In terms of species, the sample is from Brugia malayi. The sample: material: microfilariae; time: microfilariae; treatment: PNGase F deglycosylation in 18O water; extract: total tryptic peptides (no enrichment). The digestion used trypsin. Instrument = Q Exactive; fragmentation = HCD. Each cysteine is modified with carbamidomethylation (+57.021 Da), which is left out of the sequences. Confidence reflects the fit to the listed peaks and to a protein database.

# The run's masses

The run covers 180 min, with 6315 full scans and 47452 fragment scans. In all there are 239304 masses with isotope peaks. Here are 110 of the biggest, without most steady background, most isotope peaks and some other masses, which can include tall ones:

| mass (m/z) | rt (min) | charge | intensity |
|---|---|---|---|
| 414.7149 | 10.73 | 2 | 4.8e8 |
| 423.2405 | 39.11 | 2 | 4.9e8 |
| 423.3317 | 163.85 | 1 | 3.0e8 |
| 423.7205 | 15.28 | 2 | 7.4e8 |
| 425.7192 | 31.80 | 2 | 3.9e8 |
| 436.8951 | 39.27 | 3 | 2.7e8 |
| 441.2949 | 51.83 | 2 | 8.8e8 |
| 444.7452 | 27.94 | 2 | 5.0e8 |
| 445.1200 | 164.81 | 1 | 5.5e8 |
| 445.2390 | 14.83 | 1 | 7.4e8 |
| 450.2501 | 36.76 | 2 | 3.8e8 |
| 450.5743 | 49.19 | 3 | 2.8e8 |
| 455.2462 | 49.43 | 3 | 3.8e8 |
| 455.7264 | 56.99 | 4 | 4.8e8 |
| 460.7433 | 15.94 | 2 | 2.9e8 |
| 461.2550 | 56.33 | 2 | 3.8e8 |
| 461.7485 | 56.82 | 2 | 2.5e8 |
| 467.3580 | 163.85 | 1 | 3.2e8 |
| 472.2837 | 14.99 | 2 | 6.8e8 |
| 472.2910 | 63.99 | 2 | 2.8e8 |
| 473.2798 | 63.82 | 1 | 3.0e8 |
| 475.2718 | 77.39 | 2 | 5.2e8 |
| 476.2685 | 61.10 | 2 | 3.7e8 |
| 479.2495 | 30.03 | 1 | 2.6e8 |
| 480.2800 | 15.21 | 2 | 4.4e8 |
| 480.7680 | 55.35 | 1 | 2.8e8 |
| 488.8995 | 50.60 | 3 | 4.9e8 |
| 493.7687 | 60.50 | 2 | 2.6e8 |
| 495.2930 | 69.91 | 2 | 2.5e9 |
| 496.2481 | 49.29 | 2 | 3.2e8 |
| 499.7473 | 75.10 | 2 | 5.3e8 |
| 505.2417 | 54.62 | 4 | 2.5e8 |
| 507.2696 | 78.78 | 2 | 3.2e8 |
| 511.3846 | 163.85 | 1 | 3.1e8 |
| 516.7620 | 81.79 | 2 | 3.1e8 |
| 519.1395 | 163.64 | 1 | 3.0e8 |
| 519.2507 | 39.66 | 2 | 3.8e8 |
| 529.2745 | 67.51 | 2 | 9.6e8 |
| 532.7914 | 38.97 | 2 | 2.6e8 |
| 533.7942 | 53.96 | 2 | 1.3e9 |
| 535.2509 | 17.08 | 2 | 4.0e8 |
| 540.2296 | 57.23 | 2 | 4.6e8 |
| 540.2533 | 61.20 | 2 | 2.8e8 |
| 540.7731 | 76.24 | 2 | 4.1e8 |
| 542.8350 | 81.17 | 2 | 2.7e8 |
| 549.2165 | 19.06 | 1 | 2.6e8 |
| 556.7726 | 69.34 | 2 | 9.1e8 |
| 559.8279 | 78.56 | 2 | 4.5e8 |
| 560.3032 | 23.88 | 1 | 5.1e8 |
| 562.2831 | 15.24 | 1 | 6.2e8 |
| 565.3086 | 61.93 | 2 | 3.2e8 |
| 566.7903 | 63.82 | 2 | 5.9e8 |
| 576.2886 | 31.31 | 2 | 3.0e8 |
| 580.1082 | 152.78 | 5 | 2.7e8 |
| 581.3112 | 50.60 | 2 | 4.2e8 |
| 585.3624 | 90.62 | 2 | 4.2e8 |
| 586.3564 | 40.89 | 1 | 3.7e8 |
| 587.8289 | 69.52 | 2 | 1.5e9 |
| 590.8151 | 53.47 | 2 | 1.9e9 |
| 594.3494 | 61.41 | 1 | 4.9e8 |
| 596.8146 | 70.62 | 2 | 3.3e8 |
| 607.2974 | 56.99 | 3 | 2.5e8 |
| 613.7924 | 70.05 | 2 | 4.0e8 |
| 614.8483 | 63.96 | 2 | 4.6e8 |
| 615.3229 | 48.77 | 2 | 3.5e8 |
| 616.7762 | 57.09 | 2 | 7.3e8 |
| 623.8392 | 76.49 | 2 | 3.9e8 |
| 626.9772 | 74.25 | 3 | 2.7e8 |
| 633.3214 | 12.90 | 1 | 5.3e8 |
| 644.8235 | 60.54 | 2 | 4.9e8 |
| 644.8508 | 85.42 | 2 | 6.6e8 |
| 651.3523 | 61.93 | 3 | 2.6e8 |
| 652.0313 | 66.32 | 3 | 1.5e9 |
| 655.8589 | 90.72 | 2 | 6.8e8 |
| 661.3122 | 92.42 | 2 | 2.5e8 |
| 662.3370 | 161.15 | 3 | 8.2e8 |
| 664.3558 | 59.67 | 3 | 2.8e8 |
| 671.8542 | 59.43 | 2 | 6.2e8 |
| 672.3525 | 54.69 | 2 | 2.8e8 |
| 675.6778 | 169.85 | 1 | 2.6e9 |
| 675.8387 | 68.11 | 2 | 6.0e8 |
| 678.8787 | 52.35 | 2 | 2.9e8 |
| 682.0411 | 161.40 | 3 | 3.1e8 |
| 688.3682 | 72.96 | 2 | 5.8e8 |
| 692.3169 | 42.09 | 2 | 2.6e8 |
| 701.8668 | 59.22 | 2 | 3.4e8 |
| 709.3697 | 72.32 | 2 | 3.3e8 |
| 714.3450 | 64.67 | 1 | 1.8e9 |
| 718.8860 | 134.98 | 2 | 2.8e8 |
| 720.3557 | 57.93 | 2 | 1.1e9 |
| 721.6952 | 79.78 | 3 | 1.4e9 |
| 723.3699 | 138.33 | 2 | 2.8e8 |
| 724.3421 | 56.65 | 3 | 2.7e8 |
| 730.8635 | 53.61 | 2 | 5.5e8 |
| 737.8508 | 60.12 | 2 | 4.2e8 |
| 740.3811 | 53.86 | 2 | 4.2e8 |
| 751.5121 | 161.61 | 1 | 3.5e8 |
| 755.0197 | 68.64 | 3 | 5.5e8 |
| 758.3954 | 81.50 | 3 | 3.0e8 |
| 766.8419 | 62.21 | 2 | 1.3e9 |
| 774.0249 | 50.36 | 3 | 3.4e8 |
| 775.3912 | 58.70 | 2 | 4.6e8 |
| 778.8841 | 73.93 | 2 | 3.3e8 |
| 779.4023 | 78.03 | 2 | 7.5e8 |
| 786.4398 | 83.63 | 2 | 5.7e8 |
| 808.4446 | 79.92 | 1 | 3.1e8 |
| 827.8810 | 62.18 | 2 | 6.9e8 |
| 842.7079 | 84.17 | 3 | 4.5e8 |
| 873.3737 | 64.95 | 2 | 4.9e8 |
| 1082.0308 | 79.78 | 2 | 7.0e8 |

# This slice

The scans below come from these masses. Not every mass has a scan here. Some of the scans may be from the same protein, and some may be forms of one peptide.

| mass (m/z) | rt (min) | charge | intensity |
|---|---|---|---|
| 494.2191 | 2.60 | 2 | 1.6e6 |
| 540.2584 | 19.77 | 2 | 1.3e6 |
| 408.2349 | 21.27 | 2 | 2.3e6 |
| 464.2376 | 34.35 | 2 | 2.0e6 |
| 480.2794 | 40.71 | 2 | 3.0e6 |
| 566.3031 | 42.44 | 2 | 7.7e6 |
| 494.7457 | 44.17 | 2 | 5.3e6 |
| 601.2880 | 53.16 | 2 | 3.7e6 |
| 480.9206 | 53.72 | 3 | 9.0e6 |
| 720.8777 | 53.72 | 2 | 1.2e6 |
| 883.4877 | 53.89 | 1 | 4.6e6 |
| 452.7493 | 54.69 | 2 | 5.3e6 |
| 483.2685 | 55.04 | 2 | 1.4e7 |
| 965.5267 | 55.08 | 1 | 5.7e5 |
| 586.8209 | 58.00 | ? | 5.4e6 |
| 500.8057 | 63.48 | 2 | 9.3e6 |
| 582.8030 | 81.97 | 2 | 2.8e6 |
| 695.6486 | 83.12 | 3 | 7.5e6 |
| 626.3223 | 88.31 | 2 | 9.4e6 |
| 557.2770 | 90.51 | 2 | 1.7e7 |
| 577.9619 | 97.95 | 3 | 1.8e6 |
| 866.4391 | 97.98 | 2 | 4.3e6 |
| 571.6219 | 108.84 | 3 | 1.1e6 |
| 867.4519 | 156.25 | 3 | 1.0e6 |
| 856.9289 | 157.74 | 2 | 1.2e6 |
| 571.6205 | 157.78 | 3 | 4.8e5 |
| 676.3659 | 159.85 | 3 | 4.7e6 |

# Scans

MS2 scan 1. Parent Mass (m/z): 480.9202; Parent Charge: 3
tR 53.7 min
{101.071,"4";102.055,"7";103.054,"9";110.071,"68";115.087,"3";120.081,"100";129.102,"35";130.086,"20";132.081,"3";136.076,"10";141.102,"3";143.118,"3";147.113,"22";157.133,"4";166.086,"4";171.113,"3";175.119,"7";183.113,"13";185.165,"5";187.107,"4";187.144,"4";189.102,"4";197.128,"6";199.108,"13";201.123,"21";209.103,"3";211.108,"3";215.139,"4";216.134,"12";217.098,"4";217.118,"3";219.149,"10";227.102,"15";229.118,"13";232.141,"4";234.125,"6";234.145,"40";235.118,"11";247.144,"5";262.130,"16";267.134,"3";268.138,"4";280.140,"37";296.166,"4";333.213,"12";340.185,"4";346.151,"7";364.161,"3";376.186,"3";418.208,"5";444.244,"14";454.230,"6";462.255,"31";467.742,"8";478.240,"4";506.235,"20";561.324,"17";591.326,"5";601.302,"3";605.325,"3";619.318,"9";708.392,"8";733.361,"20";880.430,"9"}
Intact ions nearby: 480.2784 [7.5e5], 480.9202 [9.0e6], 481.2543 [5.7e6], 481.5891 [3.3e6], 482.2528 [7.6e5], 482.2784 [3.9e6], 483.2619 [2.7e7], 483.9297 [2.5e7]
Matched peaks: 102.055 (imm E); 110.071 (imm H); 115.087 (a2); 120.081 (imm F); 129.102 (y1-18); 130.086 (y1-17); 147.113 (y1); 187.107 (int VS); 189.102 (b4(2+)); 199.108 (int PE-28); 201.123 (int VE-28); 209.103 (int AH); 211.108 (int VE-18); 216.134 (y2-18); 217.118 (y2-17); 219.149 (int FV-28); 227.102 (int PE); 229.118 (int VE); 234.145 (y2); 235.118 (int HP); 247.144 (int FV); 262.130 (b3-18); 280.140 (b3); 333.213 (y3); 340.185 (int PEL); 346.151 (int HPE-18); 364.161 (int HPE); 376.186 (int FVE); 444.244 (y4-18); 454.230 (int PELN); 462.255 (y4); 478.240 (a5); 506.235 (b5); 561.324 (y5); 591.326 (a6); 619.318 (b6); 708.392 (y6); 733.361 (b7); 880.430 (b8)
Top hit: AAHPELNFVEVSK, 99%
Source protein: Zinc finger, C2H2 type family protein (Bma-pbrm-1, A0A4E9EZD1)

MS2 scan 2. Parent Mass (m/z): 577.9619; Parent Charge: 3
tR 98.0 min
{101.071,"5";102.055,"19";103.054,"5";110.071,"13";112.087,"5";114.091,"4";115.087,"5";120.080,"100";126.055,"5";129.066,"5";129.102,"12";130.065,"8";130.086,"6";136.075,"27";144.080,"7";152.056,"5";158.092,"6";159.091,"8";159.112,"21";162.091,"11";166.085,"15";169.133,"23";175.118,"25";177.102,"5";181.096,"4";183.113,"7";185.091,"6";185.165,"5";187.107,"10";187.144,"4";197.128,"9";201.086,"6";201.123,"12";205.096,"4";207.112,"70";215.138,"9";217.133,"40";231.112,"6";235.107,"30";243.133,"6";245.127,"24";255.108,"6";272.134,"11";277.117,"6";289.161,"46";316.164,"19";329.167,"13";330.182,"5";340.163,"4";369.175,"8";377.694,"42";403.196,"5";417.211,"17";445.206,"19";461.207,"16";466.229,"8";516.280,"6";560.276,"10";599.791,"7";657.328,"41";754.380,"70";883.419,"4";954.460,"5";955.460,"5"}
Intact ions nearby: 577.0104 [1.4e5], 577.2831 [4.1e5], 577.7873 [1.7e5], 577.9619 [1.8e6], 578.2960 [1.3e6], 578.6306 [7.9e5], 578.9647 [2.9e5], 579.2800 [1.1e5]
Matched peaks: 102.055 (imm E); 112.087 (imm R-17); 120.080 (imm F); 158.092 (y1-17); 159.112 (int SV-28); 169.133 (int VP-28); 175.118 (y1); 183.113 (int LS-18); 187.107 (int SV); 197.128 (int VP); 201.086 (int AE); 201.123 (int LS); 207.112 (a2); 217.133 (int PF-28); 235.107 (b2); 245.127 (int PF); 272.134 (y2-17); 289.161 (y2); 316.164 (int PFA); 329.167 (y6(2+)); 330.182 (b3-18); 369.175 (int PVGD); 377.694 (y7(2+)); 417.211 (b4-18); 445.206 (int PFAE); 461.207 (y4); 466.229 (int PPVGD); 516.280 (b5-18); 560.276 (y5); 599.791 (y11(2+)); 657.328 (y6); 754.380 (y7); 883.419 (y8); 954.460 (y9); 955.460 (y9 iso1)
Top hit: SFLSVPFAEPPVGDNR, 99%
Source protein: Carboxylic ester hydrolase (Bma-ace-3, A0A0H5S7R0)

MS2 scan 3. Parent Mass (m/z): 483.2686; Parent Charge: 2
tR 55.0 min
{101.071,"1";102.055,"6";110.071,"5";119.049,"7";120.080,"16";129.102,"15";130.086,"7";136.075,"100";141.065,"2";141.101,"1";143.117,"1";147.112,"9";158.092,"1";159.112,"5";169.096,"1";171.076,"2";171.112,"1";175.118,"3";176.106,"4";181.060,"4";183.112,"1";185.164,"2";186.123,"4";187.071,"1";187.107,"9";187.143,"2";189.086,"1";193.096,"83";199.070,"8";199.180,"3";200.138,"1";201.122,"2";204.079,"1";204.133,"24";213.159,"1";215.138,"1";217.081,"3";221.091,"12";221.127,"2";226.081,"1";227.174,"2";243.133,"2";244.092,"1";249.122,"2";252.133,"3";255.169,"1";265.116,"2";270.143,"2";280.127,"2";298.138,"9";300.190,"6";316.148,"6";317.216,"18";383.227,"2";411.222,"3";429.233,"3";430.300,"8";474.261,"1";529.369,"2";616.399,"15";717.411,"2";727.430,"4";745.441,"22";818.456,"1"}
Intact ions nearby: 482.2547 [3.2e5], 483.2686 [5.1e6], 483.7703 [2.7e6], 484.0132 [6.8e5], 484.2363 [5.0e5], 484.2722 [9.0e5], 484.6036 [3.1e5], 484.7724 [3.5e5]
Matched peaks: 102.055 (imm E); 129.102 (y1-18); 130.086 (y1-17); 136.075 (imm Y); 143.117 (int LG-28); 147.112 (y1); 171.112 (int LG); 185.164 (int VI-28); 186.123 (y2-18); 187.107 (y2-17); 189.086 (int ES-28); 193.096 (a2); 199.070 (int ES-18); 199.180 (int IL-28); 204.133 (y2); 213.159 (int VI); 217.081 (int ES); 221.091 (b2); 227.174 (int IL); 298.138 (int ESV-18); 300.190 (y3-17); 316.148 (int ESV); 317.216 (y3); 429.233 (int ESVI); 430.300 (y4); 474.261 (parent-18(2+)); 529.369 (y5); 616.399 (y6); 727.430 (y7-18); 745.441 (y7)
Top hit: GYESVILGK, 99%
Source protein: Carboxylic ester hydrolase (Bma-ace-3, A0A0H5S7R0)

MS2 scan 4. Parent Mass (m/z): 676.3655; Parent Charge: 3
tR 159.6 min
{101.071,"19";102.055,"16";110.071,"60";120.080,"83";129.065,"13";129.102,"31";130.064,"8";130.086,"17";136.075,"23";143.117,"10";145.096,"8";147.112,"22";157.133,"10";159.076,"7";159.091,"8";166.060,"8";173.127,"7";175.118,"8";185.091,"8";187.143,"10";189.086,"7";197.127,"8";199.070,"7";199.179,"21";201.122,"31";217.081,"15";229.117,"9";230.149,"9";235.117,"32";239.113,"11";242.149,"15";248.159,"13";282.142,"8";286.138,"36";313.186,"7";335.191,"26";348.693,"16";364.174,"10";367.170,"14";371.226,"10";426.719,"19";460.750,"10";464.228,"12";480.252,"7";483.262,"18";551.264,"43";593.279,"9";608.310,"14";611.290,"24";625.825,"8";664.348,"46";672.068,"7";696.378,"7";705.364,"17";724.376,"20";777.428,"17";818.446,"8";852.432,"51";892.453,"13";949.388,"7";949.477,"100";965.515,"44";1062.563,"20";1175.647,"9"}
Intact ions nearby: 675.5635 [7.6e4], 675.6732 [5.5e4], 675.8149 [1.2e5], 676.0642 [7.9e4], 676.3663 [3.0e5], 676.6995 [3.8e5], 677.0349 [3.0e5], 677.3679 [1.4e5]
Matched peaks: 101.071 (imm Q); 102.055 (imm E); 110.071 (imm H); 120.080 (imm F); 129.065 (int GA); 129.102 (y1-18); 130.086 (y1-17); 147.112 (y1); 159.076 (int TG); 173.127 (int LS-28); 189.086 (int ST); 199.070 (int SE-18); 201.122 (int LS); 217.081 (int SE); 229.117 (int DI); 230.149 (y2-18); 235.117 (int PH); 239.113 (int HT); 242.149 (int IQ); 248.159 (y2); 286.138 (int LGD); 313.186 (int AIQ); 335.191 (y3); 364.174 (b3-18); 367.170 (int HTGA); 426.719 (b8(2+)); 464.228 (y4); 483.262 (b9(2+)); 551.264 (y5); 593.279 (b6-18); 611.290 (b6); 625.825 (b12(2+)); 664.348 (y6); 696.378 (a7); 724.376 (b7); 777.428 (y7); 852.432 (b8); 892.453 (y8); 949.477 (y9); 965.515 (b9); 1062.563 (y10); 1175.647 (y11)
Top hit: FPHTGAIQILGDILSESTK, 99%
Source protein: V-type proton ATPase subunit H (bma-vha-15, A0A0K0JKD9)

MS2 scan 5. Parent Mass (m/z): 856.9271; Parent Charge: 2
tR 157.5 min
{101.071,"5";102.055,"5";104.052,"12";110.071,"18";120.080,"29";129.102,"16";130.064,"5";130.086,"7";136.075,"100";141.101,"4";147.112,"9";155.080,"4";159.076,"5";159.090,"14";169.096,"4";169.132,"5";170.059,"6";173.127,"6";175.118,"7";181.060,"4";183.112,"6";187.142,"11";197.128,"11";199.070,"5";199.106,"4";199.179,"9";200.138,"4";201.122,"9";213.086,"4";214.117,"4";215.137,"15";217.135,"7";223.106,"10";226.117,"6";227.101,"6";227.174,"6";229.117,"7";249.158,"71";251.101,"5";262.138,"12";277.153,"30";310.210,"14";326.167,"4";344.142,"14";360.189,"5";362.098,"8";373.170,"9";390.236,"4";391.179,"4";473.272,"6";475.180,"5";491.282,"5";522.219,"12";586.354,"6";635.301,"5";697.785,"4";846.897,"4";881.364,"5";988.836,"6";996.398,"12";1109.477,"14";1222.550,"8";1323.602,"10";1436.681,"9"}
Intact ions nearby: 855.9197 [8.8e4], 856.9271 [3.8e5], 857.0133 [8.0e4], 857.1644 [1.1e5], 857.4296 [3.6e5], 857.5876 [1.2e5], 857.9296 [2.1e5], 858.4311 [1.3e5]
Matched peaks: 102.055 (imm E); 104.052 (imm M); 129.102 (y1-18); 130.086 (y1-17); 136.075 (imm Y); 147.112 (y1); 187.142 (int LT-28); 197.128 (int LT-18); 199.179 (int IL-28); 201.122 (int LD-28); 215.137 (int LT); 227.174 (int IL); 229.117 (int LD); 249.158 (a2); 262.138 (y2); 277.153 (b2); 344.142 (int LDD); 362.098 (int DDM); 373.170 (y3-18); 390.236 (b3); 391.179 (y3); 473.272 (b4-18); 475.180 (int LDDM); 491.282 (b4); 522.219 (y4); 586.354 (b5-18); 635.301 (y5); 881.364 (y7); 996.398 (y8); 1109.477 (y9); 1222.550 (y10); 1323.602 (y11); 1436.681 (y12)
Top hit: YILTLLDDMIMEDK, 99%
Source protein: V-type proton ATPase subunit H (bma-vha-15, A0A0K0JKD9)

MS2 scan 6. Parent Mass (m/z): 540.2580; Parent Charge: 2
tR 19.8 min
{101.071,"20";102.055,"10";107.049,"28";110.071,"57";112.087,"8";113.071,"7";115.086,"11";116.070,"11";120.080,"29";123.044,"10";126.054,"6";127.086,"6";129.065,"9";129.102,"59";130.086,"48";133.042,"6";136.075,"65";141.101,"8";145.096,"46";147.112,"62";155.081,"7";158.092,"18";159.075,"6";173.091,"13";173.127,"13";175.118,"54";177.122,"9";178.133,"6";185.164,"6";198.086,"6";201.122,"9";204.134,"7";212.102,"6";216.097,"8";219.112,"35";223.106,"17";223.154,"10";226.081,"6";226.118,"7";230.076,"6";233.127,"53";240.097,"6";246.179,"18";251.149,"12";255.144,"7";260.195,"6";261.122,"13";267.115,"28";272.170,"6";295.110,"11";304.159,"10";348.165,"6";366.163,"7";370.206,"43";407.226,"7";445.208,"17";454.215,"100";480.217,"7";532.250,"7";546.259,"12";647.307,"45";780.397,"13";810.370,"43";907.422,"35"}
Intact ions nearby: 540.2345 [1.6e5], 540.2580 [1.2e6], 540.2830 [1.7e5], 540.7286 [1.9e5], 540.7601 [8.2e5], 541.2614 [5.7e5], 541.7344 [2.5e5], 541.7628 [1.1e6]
Matched peaks: 101.071 (imm Q); 102.055 (imm E); 112.087 (imm R-17); 136.075 (imm Y); 145.096 (a2); 155.081 (b2-18); 158.092 (y1-17); 173.091 (b2); 175.118 (y1); 304.159 (y2); 445.208 (y7-18(2+)); 454.215 (y7(2+)); 546.259 (y4); 647.307 (y5); 810.370 (y6); 907.422 (y7)
Top hit: TAPYTNQER, 99%
Source protein: Carboxylic ester hydrolase (Bma-ace-3, A0A0H5S7R0)

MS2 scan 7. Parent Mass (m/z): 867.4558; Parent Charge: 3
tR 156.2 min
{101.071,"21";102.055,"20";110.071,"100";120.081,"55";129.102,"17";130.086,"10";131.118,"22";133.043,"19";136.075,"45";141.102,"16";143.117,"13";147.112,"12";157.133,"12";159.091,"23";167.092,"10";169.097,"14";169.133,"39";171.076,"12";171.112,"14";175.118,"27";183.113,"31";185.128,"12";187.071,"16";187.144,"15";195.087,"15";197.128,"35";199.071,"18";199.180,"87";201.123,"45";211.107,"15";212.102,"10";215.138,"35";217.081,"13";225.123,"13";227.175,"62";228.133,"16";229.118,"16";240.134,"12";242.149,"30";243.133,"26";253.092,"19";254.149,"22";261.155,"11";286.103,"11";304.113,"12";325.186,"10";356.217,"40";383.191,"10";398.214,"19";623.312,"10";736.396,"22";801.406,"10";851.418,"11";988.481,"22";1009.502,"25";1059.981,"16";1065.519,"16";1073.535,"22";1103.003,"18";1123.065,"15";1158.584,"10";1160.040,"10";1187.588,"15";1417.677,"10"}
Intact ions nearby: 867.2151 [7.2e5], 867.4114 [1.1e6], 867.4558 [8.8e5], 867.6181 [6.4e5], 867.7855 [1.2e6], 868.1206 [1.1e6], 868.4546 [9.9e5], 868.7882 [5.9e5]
Matched peaks: 101.071 (imm Q); 102.055 (imm E); 110.071 (imm H); 133.043 (imm C(cam)); 136.075 (imm Y); 175.118 (y1); 199.180 (a2); 227.175 (b2); 286.103 (int SDT-18); 304.113 (int SDT); 356.217 (b3); 623.312 (y5); 736.396 (y6); 801.406 (y14(2+)); 851.418 (y7); 988.481 (y8); 1009.502 (y18(2+)); 1073.535 (y19(2+)); 1123.065 (y20(2+)); 1158.584 (y10); 1187.588 (y21(2+)); 1417.677 (y12)
Top hit: ILEVQSDTLALCVAVHDIGEYVR, 90%
Source protein: V-type proton ATPase subunit H (bma-vha-15, A0A0K0JKD9)

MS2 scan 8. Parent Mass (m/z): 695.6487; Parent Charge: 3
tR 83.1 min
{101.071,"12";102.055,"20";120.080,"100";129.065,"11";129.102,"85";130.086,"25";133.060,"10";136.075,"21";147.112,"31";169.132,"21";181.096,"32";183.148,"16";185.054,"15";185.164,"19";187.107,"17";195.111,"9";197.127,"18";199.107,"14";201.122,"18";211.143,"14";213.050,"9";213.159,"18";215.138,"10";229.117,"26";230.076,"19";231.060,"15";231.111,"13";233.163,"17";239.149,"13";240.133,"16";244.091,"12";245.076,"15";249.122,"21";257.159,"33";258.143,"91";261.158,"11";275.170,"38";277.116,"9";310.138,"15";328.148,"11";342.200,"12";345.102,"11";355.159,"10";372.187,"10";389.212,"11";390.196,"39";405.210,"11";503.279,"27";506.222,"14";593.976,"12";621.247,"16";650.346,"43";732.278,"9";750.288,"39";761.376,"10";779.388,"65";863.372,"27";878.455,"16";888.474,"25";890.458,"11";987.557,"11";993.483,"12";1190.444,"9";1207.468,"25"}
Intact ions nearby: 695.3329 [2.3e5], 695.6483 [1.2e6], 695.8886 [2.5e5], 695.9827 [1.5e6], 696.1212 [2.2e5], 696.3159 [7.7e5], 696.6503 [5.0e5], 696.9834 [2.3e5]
Matched peaks: 101.071 (imm Q); 102.055 (imm E); 120.080 (imm F); 129.102 (y1-18); 130.086 (y1-17); 147.112 (y1); 201.122 (int VE-28); 229.117 (int VE); 230.076 (int ND); 231.060 (int DD); 233.163 (int FL-28); 244.091 (int DQ); 245.076 (int DE); 249.122 (int EF-28); 257.159 (y2-18); 258.143 (y2-17); 261.158 (int FL); 275.170 (y2); 277.116 (int EF); 345.102 (int NDD); 372.187 (y3-18); 390.196 (y3); 503.279 (y4); 506.222 (b4); 621.247 (b5); 650.346 (y5); 732.278 (b6-18); 750.288 (b6); 761.376 (y6-18); 779.388 (y6); 863.372 (b7); 878.455 (y7); 993.483 (y8); 1190.444 (b10-17); 1207.468 (b10)
Top hit: KFDDDELNDDVEFLDQK, 99%
Source protein: V-type proton ATPase subunit H (bma-vha-15, A0A0K0JKD9)

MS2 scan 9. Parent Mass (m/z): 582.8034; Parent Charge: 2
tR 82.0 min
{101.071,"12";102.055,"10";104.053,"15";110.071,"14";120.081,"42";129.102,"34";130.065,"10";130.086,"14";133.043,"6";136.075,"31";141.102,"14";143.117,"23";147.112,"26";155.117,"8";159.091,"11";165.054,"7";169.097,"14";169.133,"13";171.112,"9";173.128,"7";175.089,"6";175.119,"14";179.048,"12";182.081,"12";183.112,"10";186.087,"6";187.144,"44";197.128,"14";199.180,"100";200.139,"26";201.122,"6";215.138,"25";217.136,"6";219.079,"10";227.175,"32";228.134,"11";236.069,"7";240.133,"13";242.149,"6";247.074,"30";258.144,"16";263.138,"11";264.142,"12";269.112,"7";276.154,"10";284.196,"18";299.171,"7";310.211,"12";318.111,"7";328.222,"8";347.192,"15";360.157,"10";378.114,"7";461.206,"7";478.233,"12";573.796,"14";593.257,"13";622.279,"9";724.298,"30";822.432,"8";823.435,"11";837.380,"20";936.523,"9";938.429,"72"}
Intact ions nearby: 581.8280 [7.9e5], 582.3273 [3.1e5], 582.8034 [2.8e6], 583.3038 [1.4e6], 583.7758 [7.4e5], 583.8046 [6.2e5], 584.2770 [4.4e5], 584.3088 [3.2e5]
Matched peaks: 102.055 (imm E); 104.053 (imm M); 129.102 (y1-18); 130.086 (y1-17); 147.112 (y1); 199.180 (a2); 227.175 (b2); 258.144 (y2-18); 276.154 (y2); 310.211 (b3-18); 318.111 (int DMA); 328.222 (b3); 347.192 (y3); 360.157 (int LMD); 378.114 (int MDM); 461.206 (y4-17); 478.233 (y4); 573.796 (parent-18(2+)); 593.257 (y5); 724.298 (y6); 837.380 (y7); 938.429 (y8)
Top hit: LLTLMDMAEK, 99%
Source protein: Eukaryotic translation initiation factor 3 subunit M (bma-cif-1, A0A1I9G4D4)

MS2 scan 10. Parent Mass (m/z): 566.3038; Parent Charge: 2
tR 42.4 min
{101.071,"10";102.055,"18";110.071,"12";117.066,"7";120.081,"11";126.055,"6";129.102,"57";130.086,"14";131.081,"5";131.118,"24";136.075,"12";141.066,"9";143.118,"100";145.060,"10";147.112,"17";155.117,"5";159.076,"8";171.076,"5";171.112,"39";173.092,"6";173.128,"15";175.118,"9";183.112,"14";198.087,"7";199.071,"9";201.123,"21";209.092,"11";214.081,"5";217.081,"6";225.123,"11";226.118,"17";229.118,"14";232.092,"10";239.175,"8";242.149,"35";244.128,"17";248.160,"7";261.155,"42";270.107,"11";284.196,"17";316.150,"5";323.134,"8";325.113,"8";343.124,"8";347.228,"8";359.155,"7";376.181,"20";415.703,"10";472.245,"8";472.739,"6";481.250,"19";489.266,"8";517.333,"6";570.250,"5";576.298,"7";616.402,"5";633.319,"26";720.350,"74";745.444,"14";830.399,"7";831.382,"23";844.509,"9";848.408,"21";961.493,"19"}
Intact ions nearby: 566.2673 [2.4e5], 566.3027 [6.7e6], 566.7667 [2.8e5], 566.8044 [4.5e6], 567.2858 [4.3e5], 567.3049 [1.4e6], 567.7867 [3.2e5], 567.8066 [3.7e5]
Matched peaks: 101.071 (imm Q); 117.066 (int SG-28); 129.102 (y1-18); 130.086 (y1-17); 143.118 (a2); 145.060 (int SG); 147.112 (y1); 171.112 (b2); 173.128 (int SL-28); 183.112 (int SL-18); 201.123 (int SL); 214.081 (int SGS-18); 229.118 (int LD); 232.092 (int SGS); 242.149 (int LQ); 244.128 (y2-17); 261.155 (y2); 284.196 (b3); 316.150 (int SLD); 359.155 (y3-17); 376.181 (y3); 415.703 (y8-18(2+)); 472.739 (y9-17(2+)); 481.250 (y9(2+)); 489.266 (y4); 576.298 (y5); 633.319 (y6); 720.350 (y7); 830.399 (y8-18); 831.382 (y8-17); 848.408 (y8); 961.493 (y9)
Top hit: GILQSGSLDNK, 99%
Source protein: Carboxylic ester hydrolase (Bma-ace-3, A0A0H5S7R0)

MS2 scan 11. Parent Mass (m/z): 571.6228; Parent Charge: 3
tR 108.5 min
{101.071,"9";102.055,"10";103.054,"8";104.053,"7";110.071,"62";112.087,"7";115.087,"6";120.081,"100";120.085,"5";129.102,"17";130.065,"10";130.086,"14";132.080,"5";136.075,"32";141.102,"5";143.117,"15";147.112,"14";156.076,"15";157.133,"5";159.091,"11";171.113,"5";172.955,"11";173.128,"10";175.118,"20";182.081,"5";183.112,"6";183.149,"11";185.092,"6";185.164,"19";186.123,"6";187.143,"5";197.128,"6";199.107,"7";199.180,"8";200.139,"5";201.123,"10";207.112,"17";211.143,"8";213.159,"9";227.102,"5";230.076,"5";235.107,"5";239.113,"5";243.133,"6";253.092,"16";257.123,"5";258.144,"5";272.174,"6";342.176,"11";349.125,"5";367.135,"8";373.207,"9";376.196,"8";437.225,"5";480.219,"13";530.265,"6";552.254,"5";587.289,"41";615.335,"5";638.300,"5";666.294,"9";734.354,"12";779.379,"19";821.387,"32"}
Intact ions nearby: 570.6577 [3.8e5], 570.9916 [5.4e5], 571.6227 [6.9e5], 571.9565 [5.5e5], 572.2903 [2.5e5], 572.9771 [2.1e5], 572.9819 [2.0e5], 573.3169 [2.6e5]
Matched peaks: 110.071 (imm H); 112.087 (imm R-17); 120.081 (imm F); 159.091 (imm W); 173.128 (int IS-28); 175.118 (y1); 183.112 (int IS-18); 185.092 (int PS); 201.123 (int IS); 207.112 (int SF-28); 230.076 (int DN); 235.107 (int SF); 253.092 (int HD); 257.123 (y5-17(2+)); 272.174 (a2); 342.176 (y3-17); 367.135 (int HDN); 437.225 (b3); 480.219 (int IHDN); 530.265 (y5); 552.254 (b4); 587.289 (y6); 638.300 (a5); 666.294 (b5); 734.354 (y7); 779.379 (b6); 821.387 (y8)
Top hit: WIHDNIISFGGNPSR, 99%
Source protein: Carboxylic ester hydrolase (Bma-ace-3, A0A0H5S7R0)

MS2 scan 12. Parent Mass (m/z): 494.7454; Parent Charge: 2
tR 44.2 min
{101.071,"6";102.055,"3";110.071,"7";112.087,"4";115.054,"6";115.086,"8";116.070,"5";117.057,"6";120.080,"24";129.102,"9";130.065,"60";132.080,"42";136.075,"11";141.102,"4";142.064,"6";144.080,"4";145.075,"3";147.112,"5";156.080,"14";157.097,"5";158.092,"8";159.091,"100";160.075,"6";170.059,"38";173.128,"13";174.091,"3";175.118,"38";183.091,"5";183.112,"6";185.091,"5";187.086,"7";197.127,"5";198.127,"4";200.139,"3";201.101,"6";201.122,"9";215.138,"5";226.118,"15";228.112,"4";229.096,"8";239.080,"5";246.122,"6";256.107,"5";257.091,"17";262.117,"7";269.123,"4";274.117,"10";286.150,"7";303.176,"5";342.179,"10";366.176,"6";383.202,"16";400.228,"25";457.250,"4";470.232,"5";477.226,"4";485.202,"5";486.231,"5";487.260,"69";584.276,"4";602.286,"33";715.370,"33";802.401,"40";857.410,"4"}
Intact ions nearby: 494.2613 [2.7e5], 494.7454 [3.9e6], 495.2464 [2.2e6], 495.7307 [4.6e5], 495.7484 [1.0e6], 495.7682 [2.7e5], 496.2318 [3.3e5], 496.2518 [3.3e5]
Matched peaks: 101.071 (imm Q); 112.087 (imm R-17); 157.097 (int SP-28); 158.092 (y1-17); 159.091 (imm W); 173.128 (int SL-28); 175.118 (y1); 183.112 (int SL-18); 185.091 (int SP); 201.122 (int SL); 226.118 (int PQ); 246.122 (a2); 256.107 (b2-18); 274.117 (b2); 286.150 (y2-17); 303.176 (y2); 383.202 (y3-17); 400.228 (y3); 470.232 (y4-17); 486.231 (parent-17(2+)); 487.260 (y4); 584.276 (y5-18); 602.286 (y5); 715.370 (y6); 802.401 (y7)
Top hit: WSLDSPQR, 99%
Source protein: Carboxylic ester hydrolase (Bma-ace-3, A0A0H5S7R0)

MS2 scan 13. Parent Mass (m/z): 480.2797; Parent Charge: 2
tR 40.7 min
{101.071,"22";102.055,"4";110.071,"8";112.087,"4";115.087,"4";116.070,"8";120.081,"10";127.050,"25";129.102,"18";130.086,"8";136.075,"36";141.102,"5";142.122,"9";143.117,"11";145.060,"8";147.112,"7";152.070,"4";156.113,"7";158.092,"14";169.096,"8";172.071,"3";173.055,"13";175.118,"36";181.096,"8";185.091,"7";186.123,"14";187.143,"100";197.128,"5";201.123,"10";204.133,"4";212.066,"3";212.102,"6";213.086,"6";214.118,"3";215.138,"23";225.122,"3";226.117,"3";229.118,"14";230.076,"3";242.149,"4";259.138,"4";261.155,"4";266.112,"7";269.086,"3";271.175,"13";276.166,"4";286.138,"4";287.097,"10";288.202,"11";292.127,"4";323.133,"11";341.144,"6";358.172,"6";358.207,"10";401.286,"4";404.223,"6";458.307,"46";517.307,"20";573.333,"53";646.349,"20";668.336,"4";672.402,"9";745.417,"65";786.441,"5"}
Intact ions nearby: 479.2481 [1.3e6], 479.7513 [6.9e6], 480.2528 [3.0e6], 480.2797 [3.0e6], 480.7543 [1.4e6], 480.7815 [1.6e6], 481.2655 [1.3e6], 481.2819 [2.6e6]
Matched peaks: 101.071 (imm Q); 102.055 (imm E); 112.087 (imm R-17); 158.092 (y1-17); 175.118 (y1); 187.143 (a2); 197.128 (b2-18); 215.138 (b2); 259.138 (y2-17); 276.166 (y2); 404.223 (y3); 517.307 (y4); 646.349 (y5); 745.417 (y6)
Top hit: TIVELQTR, 99%
Source protein: Carboxylic ester hydrolase (Bma-ace-3, A0A0H5S7R0)

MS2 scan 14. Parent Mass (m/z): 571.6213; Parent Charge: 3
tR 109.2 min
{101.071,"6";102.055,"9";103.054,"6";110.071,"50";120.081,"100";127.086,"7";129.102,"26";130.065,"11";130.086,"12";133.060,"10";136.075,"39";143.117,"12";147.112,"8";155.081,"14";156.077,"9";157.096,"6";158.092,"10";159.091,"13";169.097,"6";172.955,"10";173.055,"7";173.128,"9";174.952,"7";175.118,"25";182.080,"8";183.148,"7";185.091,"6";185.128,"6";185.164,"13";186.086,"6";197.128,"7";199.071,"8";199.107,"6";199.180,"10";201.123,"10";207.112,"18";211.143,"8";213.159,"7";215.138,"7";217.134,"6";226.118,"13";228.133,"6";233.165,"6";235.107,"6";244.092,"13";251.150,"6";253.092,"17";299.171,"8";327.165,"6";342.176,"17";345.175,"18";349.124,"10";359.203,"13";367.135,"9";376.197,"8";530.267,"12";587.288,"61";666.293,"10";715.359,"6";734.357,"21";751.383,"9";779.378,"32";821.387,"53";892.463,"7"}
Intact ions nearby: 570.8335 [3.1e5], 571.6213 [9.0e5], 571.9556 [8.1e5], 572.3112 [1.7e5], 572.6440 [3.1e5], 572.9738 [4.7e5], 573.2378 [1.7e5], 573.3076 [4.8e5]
The same precursor as scan 11. The peaks in common include that scan's b5, b6, y1, y5, y6, y7 and y8.
Matched peaks: 110.071 (imm H); 120.081 (imm F); 157.096 (int PS-28); 158.092 (y1-17); 159.091 (imm W); 173.128 (int IS-28); 175.118 (y1); 185.091 (int PS); 201.123 (int IS); 207.112 (int SF-28); 228.133 (int NI); 235.107 (int SF); 251.150 (int IH); 253.092 (int HD); 342.176 (y3-17); 359.203 (y3); 367.135 (int HDN); 530.267 (y5); 587.288 (y6); 666.293 (b5); 734.357 (y7); 751.383 (a6); 779.378 (b6); 821.387 (y8); 892.463 (b7)
Top hit: WIHDNIISFGGNPSR, 99%
Source protein: Carboxylic ester hydrolase (Bma-ace-3, A0A0H5S7R0)

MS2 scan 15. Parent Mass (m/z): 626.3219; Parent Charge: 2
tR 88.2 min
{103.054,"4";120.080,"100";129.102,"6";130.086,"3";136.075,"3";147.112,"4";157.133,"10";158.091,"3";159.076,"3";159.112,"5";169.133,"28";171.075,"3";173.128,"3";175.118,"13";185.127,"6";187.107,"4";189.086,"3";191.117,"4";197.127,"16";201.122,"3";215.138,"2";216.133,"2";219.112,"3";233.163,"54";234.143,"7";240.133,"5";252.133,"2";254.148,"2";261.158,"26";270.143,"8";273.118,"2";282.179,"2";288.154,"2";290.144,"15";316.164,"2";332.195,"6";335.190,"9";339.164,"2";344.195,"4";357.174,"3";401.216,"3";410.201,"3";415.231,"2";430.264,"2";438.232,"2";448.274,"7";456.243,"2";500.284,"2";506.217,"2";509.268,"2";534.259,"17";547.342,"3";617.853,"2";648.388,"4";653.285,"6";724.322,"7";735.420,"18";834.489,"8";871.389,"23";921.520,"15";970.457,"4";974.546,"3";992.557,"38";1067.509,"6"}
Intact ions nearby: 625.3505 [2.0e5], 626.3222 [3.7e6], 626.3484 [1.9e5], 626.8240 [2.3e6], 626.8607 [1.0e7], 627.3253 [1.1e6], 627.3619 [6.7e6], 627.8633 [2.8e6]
Matched peaks: 120.080 (imm F); 157.133 (a2); 158.091 (y1-17); 175.118 (y1); 185.127 (b2); 273.118 (y2-17); 282.179 (b3); 290.144 (y2); 344.195 (int PVF); 415.231 (int PVFA); 506.217 (y4); 534.259 (y9(2+)); 653.285 (y5); 724.322 (y6); 871.389 (y7); 970.457 (y8); 1067.509 (y9)
Top hit: ALPVFAFTDDR, 99%
Source protein: Eukaryotic translation initiation factor 3 subunit M (bma-cif-1, A0A1I9G4D4)
Looks chimeric with: FLASVSTVLTSK (2+), giving 147.112 (y1); 234.143 (y2); 261.158 (b2); 332.195 (b3); 335.190 (y3); 448.274 (y4); 547.342 (y5); 648.388 (y6); 735.420 (y7); 834.489 (y8); 921.520 (y9); 992.557 (y10)

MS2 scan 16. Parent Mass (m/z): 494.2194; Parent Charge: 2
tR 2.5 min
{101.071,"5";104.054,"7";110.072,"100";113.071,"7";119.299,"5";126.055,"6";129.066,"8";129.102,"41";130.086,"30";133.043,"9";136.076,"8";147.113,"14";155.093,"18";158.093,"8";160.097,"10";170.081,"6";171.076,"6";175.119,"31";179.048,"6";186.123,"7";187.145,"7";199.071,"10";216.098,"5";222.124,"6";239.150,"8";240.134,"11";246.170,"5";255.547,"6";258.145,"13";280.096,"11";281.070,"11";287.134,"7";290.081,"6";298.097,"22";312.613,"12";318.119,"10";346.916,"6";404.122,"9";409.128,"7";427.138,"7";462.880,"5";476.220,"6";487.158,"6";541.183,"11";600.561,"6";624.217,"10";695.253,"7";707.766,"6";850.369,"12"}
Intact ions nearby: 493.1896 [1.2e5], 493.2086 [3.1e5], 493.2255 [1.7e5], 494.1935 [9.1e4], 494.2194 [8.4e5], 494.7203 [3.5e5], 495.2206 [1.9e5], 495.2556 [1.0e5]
Matched peaks: 101.071 (imm Q); 110.072 (imm H); 129.102 (y1-18); 130.086 (y1-17); 133.043 (imm C(cam)); 147.113 (y1); 216.098 (int NT); 258.145 (y2-17); 287.134 (int NTA); 290.081 (int CE); 298.097 (b2); 312.613 (b5-18(2+)); 404.122 (int CEN); 409.128 (b3-18); 427.138 (b3); 541.183 (b4); 624.217 (b5-18); 695.253 (b6-18); 850.369 (y7)
Top hit: HCENTAQK, 80%; else none of these, 20%
Source protein: Carboxylic ester hydrolase (Bma-ace-3, A0A0H5S7R0), if the peptide is right

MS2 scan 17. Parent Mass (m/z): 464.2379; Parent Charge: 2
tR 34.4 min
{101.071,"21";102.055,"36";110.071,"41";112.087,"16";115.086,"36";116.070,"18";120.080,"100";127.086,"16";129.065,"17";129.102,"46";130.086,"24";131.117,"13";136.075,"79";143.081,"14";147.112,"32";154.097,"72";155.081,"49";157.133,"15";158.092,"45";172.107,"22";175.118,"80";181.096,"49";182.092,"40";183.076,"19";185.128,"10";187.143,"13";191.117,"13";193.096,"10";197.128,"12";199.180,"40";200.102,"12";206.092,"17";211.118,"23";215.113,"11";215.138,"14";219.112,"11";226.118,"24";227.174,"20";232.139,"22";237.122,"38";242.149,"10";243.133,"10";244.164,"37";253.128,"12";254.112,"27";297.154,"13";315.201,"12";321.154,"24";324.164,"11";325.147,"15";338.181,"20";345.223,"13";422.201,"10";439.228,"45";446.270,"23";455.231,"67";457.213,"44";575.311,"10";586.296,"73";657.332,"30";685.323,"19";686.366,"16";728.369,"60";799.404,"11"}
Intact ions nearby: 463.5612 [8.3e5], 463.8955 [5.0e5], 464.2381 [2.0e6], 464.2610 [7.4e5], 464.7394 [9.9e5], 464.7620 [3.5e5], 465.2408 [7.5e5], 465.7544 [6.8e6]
Matched peaks: 101.071 (a1); 112.087 (imm R-17); 115.086 (int AA-28); 120.080 (imm F); 136.075 (imm Y); 143.081 (int AA); 158.092 (y1-17); 172.107 (a2); 175.118 (y1); 182.092 (b2-18); 183.076 (b2-17); 191.117 (int AF-28); 200.102 (b2); 219.112 (int AF); 253.128 (b3-18); 254.112 (b3-17); 321.154 (y2-17); 324.164 (b4-18); 325.147 (b4-17); 338.181 (y2); 422.201 (y3-17); 439.228 (y3); 455.231 (parent-18(2+)); 586.296 (y4); 657.332 (y5); 728.369 (y6); 799.404 (y7)
Top hit: QAAAFTYR, 99%
Source protein: Carboxylic ester hydrolase (Bma-ace-3, A0A0H5S7R0)

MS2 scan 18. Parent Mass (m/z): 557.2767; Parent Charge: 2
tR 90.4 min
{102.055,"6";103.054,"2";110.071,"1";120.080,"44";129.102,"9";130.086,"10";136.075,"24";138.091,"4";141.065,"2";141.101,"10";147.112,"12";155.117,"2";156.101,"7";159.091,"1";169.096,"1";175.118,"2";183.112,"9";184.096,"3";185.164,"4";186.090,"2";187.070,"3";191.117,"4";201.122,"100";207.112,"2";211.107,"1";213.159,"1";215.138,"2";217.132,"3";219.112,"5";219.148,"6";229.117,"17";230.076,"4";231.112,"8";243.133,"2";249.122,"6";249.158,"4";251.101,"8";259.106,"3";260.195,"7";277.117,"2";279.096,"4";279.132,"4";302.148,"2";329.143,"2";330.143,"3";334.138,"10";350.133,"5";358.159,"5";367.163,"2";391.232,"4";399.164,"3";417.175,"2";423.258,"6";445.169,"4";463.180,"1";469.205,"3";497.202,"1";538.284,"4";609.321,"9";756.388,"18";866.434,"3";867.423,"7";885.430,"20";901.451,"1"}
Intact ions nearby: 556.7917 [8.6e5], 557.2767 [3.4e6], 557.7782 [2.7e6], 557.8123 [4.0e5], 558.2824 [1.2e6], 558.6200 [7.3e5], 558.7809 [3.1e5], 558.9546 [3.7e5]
Matched peaks: 102.055 (imm E); 120.080 (imm F); 129.102 (y1-18); 130.086 (y1-17); 136.075 (imm Y); 147.112 (y1); 187.070 (int AD); 191.117 (int FA-28); 201.122 (a2); 211.107 (b2-18); 215.138 (int LE-28); 219.112 (int FA); 229.117 (b2); 243.133 (int LE); 249.122 (int EF-28); 251.101 (int DY-28); 259.106 (int EF-18); 260.195 (y2); 277.117 (int EF); 279.096 (int DY); 334.138 (int FAD); 350.133 (int ADY); 358.159 (b3); 423.258 (y3); 463.180 (int EFAD); 497.202 (int FADY); 538.284 (y4); 609.321 (y5); 756.388 (y6); 867.423 (y7-18); 885.430 (y7)
Top hit: DLEFADYLK, 99%
Source protein: Carboxylic ester hydrolase (Bma-ace-3, A0A0H5S7R0)

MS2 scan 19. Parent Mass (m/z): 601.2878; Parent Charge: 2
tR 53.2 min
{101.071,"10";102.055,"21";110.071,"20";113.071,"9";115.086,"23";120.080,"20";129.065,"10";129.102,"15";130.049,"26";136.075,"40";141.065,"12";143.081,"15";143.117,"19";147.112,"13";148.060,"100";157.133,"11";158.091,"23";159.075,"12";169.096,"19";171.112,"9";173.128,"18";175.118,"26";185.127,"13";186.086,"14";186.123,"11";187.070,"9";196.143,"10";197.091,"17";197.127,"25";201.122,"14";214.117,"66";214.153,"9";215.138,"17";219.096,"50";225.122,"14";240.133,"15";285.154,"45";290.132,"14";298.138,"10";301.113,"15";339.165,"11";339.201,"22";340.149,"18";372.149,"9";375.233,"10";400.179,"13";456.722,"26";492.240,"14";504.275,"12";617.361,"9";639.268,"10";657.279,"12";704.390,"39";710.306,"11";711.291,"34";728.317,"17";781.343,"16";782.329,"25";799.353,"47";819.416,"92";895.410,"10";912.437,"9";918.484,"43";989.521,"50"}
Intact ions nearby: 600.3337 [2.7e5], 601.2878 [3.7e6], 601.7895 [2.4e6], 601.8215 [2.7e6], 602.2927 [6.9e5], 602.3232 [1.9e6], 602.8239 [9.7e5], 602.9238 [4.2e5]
Matched peaks: 101.071 (a1); 102.055 (imm E); 130.049 (y1-18); 148.060 (y1); 214.153 (a2); 219.096 (y2); 225.122 (b2-17); 290.132 (y3); 301.113 (int ADN); 339.165 (b3-18); 340.149 (b3-17); 372.149 (int ADNA); 639.268 (b6-18); 657.279 (b6); 710.306 (b7-18); 711.291 (b7-17); 728.317 (b7); 781.343 (b8-18); 782.329 (b8-17); 799.353 (b8); 895.410 (b9-17); 912.437 (b9)
Top hit: QLDADNAAIAAE, 99%
Source protein: V-type proton ATPase subunit H (bma-vha-15, A0A0K0JKD9)
Looks chimeric with: VNAVDSIELSR (2+), giving 175.118 (y1); 214.117 (b2); 285.154 (b3); 375.233 (y3); 504.275 (y4); 617.361 (y5); 704.390 (y6); 819.416 (y7); 918.484 (y8); 989.521 (y9)

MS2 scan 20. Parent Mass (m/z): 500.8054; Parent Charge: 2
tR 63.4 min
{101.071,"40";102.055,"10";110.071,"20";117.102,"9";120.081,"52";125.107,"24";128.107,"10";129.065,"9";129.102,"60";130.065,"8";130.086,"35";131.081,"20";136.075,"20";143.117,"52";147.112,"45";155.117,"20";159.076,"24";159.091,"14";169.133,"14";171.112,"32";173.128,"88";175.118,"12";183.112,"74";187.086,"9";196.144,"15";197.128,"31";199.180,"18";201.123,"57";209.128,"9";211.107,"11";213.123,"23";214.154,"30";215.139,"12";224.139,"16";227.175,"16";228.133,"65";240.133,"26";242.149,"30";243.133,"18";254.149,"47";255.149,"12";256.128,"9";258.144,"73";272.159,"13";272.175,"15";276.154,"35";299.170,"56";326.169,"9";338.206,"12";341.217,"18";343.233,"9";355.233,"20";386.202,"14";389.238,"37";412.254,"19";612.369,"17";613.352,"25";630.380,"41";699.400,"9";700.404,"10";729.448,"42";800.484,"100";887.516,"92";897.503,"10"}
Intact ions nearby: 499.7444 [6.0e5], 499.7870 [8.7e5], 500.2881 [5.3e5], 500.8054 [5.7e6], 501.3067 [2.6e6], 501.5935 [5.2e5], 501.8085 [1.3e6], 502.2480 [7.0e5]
Matched peaks: 101.071 (imm Q); 102.055 (imm E); 129.102 (y1-18); 130.086 (y1-17); 131.081 (int SA-28); 143.117 (int AV-28); 147.112 (y1); 159.076 (int SA); 171.112 (int AV); 173.128 (a2); 183.112 (b2-18); 199.180 (int LL-28); 201.123 (b2); 214.154 (int QL-28); 215.139 (int LE-28); 227.175 (int LL); 228.133 (int VQ); 242.149 (int QL); 243.133 (int LE); 254.149 (b3-18); 258.144 (y2-18); 272.159 (b3); 276.154 (y2); 299.170 (int AVQ); 341.217 (int VQL); 355.233 (int QLL); 386.202 (int SAVQ); 389.238 (y3); 412.254 (int AVQL); 612.369 (b6); 613.352 (y5-17); 630.380 (y5); 729.448 (y6); 800.484 (y7); 887.516 (y8)
Top hit: LSAVQLLEK, 99%
Source protein: Eukaryotic translation initiation factor 3 subunit M (bma-cif-1, A0A1I9G4D4)

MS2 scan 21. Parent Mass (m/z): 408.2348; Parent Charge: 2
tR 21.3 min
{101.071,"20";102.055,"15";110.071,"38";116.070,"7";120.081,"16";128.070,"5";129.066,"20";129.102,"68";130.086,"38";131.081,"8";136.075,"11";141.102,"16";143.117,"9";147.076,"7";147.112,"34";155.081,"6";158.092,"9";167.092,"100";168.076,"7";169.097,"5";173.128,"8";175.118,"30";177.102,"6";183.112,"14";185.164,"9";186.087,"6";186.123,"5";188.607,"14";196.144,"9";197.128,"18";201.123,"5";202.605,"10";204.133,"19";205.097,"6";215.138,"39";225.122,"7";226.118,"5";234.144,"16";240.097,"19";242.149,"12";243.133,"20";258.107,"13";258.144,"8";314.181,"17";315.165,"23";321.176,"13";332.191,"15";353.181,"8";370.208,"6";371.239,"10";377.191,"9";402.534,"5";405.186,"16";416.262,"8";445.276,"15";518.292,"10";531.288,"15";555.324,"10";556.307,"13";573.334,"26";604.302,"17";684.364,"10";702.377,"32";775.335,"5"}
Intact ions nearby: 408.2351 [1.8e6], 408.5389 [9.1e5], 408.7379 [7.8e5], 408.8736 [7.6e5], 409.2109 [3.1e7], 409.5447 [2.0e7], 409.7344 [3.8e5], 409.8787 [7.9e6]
Matched peaks: 101.071 (imm Q); 102.055 (imm E); 129.102 (y1-18); 130.086 (y1-17); 147.112 (y1); 186.123 (y2-18); 204.133 (y2); 215.138 (a2); 225.122 (b2-18); 243.133 (b2); 314.181 (y3-18); 315.165 (y3-17); 332.191 (y3); 353.181 (b3-18); 370.208 (int QLQ); 445.276 (y4); 556.307 (y5-17); 573.334 (y5); 684.364 (y6-18); 702.377 (y6)
Top hit: IEQLQGK, 99%
Source protein: V-type proton ATPase subunit H (bma-vha-15, A0A0K0JKD9)

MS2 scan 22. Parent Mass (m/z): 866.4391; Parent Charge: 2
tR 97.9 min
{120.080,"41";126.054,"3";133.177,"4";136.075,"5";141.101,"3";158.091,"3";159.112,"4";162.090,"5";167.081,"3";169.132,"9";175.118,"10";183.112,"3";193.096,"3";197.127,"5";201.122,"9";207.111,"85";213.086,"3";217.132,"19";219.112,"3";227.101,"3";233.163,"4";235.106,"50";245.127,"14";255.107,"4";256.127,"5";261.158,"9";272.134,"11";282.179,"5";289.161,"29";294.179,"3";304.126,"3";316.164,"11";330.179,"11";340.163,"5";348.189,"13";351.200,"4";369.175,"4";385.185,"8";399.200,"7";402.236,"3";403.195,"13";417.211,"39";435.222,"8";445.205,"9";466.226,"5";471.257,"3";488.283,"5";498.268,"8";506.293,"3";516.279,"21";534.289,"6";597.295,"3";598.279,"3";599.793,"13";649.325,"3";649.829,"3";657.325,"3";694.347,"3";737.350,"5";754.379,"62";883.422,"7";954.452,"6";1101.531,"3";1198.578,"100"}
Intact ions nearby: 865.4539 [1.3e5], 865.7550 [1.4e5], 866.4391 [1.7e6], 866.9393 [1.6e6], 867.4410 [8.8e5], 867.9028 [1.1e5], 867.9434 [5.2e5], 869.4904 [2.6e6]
The same neutral mass as scan 2, at another charge and at about the same time. The peaks in common include scan 2's b2, y1, y2, y6, y7, y8, y9 and y11(2+).
Matched peaks: 120.080 (imm F); 158.091 (y1-17); 169.132 (int VP-28); 175.118 (y1); 183.112 (int LS-18); 197.127 (int VP); 201.122 (int LS); 207.111 (a2); 217.132 (int PF-28); 219.112 (int FA); 227.101 (int EP); 233.163 (int FL-28); 235.106 (b2); 245.127 (int PF); 261.158 (int FL); 272.134 (y2-17); 289.161 (y2); 294.179 (int PPV); 316.164 (int PFA); 330.179 (b3-18); 348.189 (b3); 351.200 (int PPVG); 369.175 (int PVGD); 417.211 (b4-18); 435.222 (b4); 445.205 (int PFAE); 466.226 (int PPVGD); 506.293 (a5); 516.279 (b5-18); 534.289 (b5); 599.793 (y11(2+)); 649.325 (y12(2+)); 649.829 (y12(2+) iso1); 657.325 (y6); 737.350 (y7-17); 754.379 (y7); 883.422 (y8); 954.452 (y9); 1101.531 (y10); 1198.578 (y11)
Top hit: SFLSVPFAEPPVGDNR, 99%
Source protein: Carboxylic ester hydrolase (Bma-ace-3, A0A0H5S7R0)

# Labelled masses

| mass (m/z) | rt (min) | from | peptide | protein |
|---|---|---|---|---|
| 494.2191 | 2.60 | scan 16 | HCENTAQK (uncertain) | Bma-ace-3, if the peptide is right |
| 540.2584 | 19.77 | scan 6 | TAPYTNQER | Bma-ace-3 |
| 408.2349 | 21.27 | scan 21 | IEQLQGK | bma-vha-15 |
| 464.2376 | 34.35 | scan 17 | QAAAFTYR | Bma-ace-3 |
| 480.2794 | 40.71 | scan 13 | TIVELQTR | Bma-ace-3 |
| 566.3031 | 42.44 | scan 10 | GILQSGSLDNK | Bma-ace-3 |
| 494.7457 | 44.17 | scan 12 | WSLDSPQR | Bma-ace-3 |
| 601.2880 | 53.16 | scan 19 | QLDADNAAIAAE | bma-vha-15 |
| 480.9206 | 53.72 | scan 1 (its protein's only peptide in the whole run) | AAHPELNFVEVSK | Bma-pbrm-1 (rests on one peptide) |
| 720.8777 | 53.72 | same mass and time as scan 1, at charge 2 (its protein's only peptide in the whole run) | AAHPELNFVEVSK | Bma-pbrm-1 (rests on one peptide) |
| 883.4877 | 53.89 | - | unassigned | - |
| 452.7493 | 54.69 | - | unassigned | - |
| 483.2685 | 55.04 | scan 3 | GYESVILGK | Bma-ace-3 |
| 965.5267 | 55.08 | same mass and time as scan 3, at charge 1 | GYESVILGK | Bma-ace-3 |
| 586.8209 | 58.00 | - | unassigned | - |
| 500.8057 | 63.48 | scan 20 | LSAVQLLEK | bma-cif-1 |
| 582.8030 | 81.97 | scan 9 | LLTLMDMAEK | bma-cif-1 |
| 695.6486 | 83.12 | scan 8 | KFDDDELNDDVEFLDQK | bma-vha-15 |
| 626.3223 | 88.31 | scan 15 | ALPVFAFTDDR | bma-cif-1 |
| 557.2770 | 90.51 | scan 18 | DLEFADYLK | Bma-ace-3 |
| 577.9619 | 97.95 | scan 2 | SFLSVPFAEPPVGDNR | Bma-ace-3 |
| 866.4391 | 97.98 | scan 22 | SFLSVPFAEPPVGDNR | Bma-ace-3 |
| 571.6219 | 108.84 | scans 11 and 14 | WIHDNIISFGGNPSR | Bma-ace-3 |
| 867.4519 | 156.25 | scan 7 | ILEVQSDTLALCVAVHDIGEYVR | bma-vha-15 |
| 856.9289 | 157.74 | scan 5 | YILTLLDDMIMEDK | bma-vha-15 |
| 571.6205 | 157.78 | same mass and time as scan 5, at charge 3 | YILTLLDDMIMEDK | bma-vha-15 |
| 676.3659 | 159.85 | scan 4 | FPHTGAIQILGDILSESTK | bma-vha-15 |

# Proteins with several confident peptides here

- Scans 2, 3, 6, 10, 11, 12, 13, 14, 17, 18 and 22: 9 peptides of Carboxylic ester hydrolase (Bma-ace-3, A0A0H5S7R0). These scans cover residues 27-34, 40-48, 52-67, 200-214, 243-261, 391-398, 481-489 and 555-563 of its 593 residues. Scan 16 may belong here too.
- Scans 4, 5, 7, 8, 19 and 21: 6 peptides of V-type proton ATPase subunit H (bma-vha-15, A0A0K0JKD9). These scans cover residues 98-111, 248-266, 313-329, 385-407, 416-422 and 458-469 of its 469 residues.
- Scans 9, 15 and 20: 3 peptides of Eukaryotic translation initiation factor 3 subunit M (bma-cif-1, A0A1I9G4D4). These scans cover residues 6-16, 235-243 and 291-300 of its 409 residues.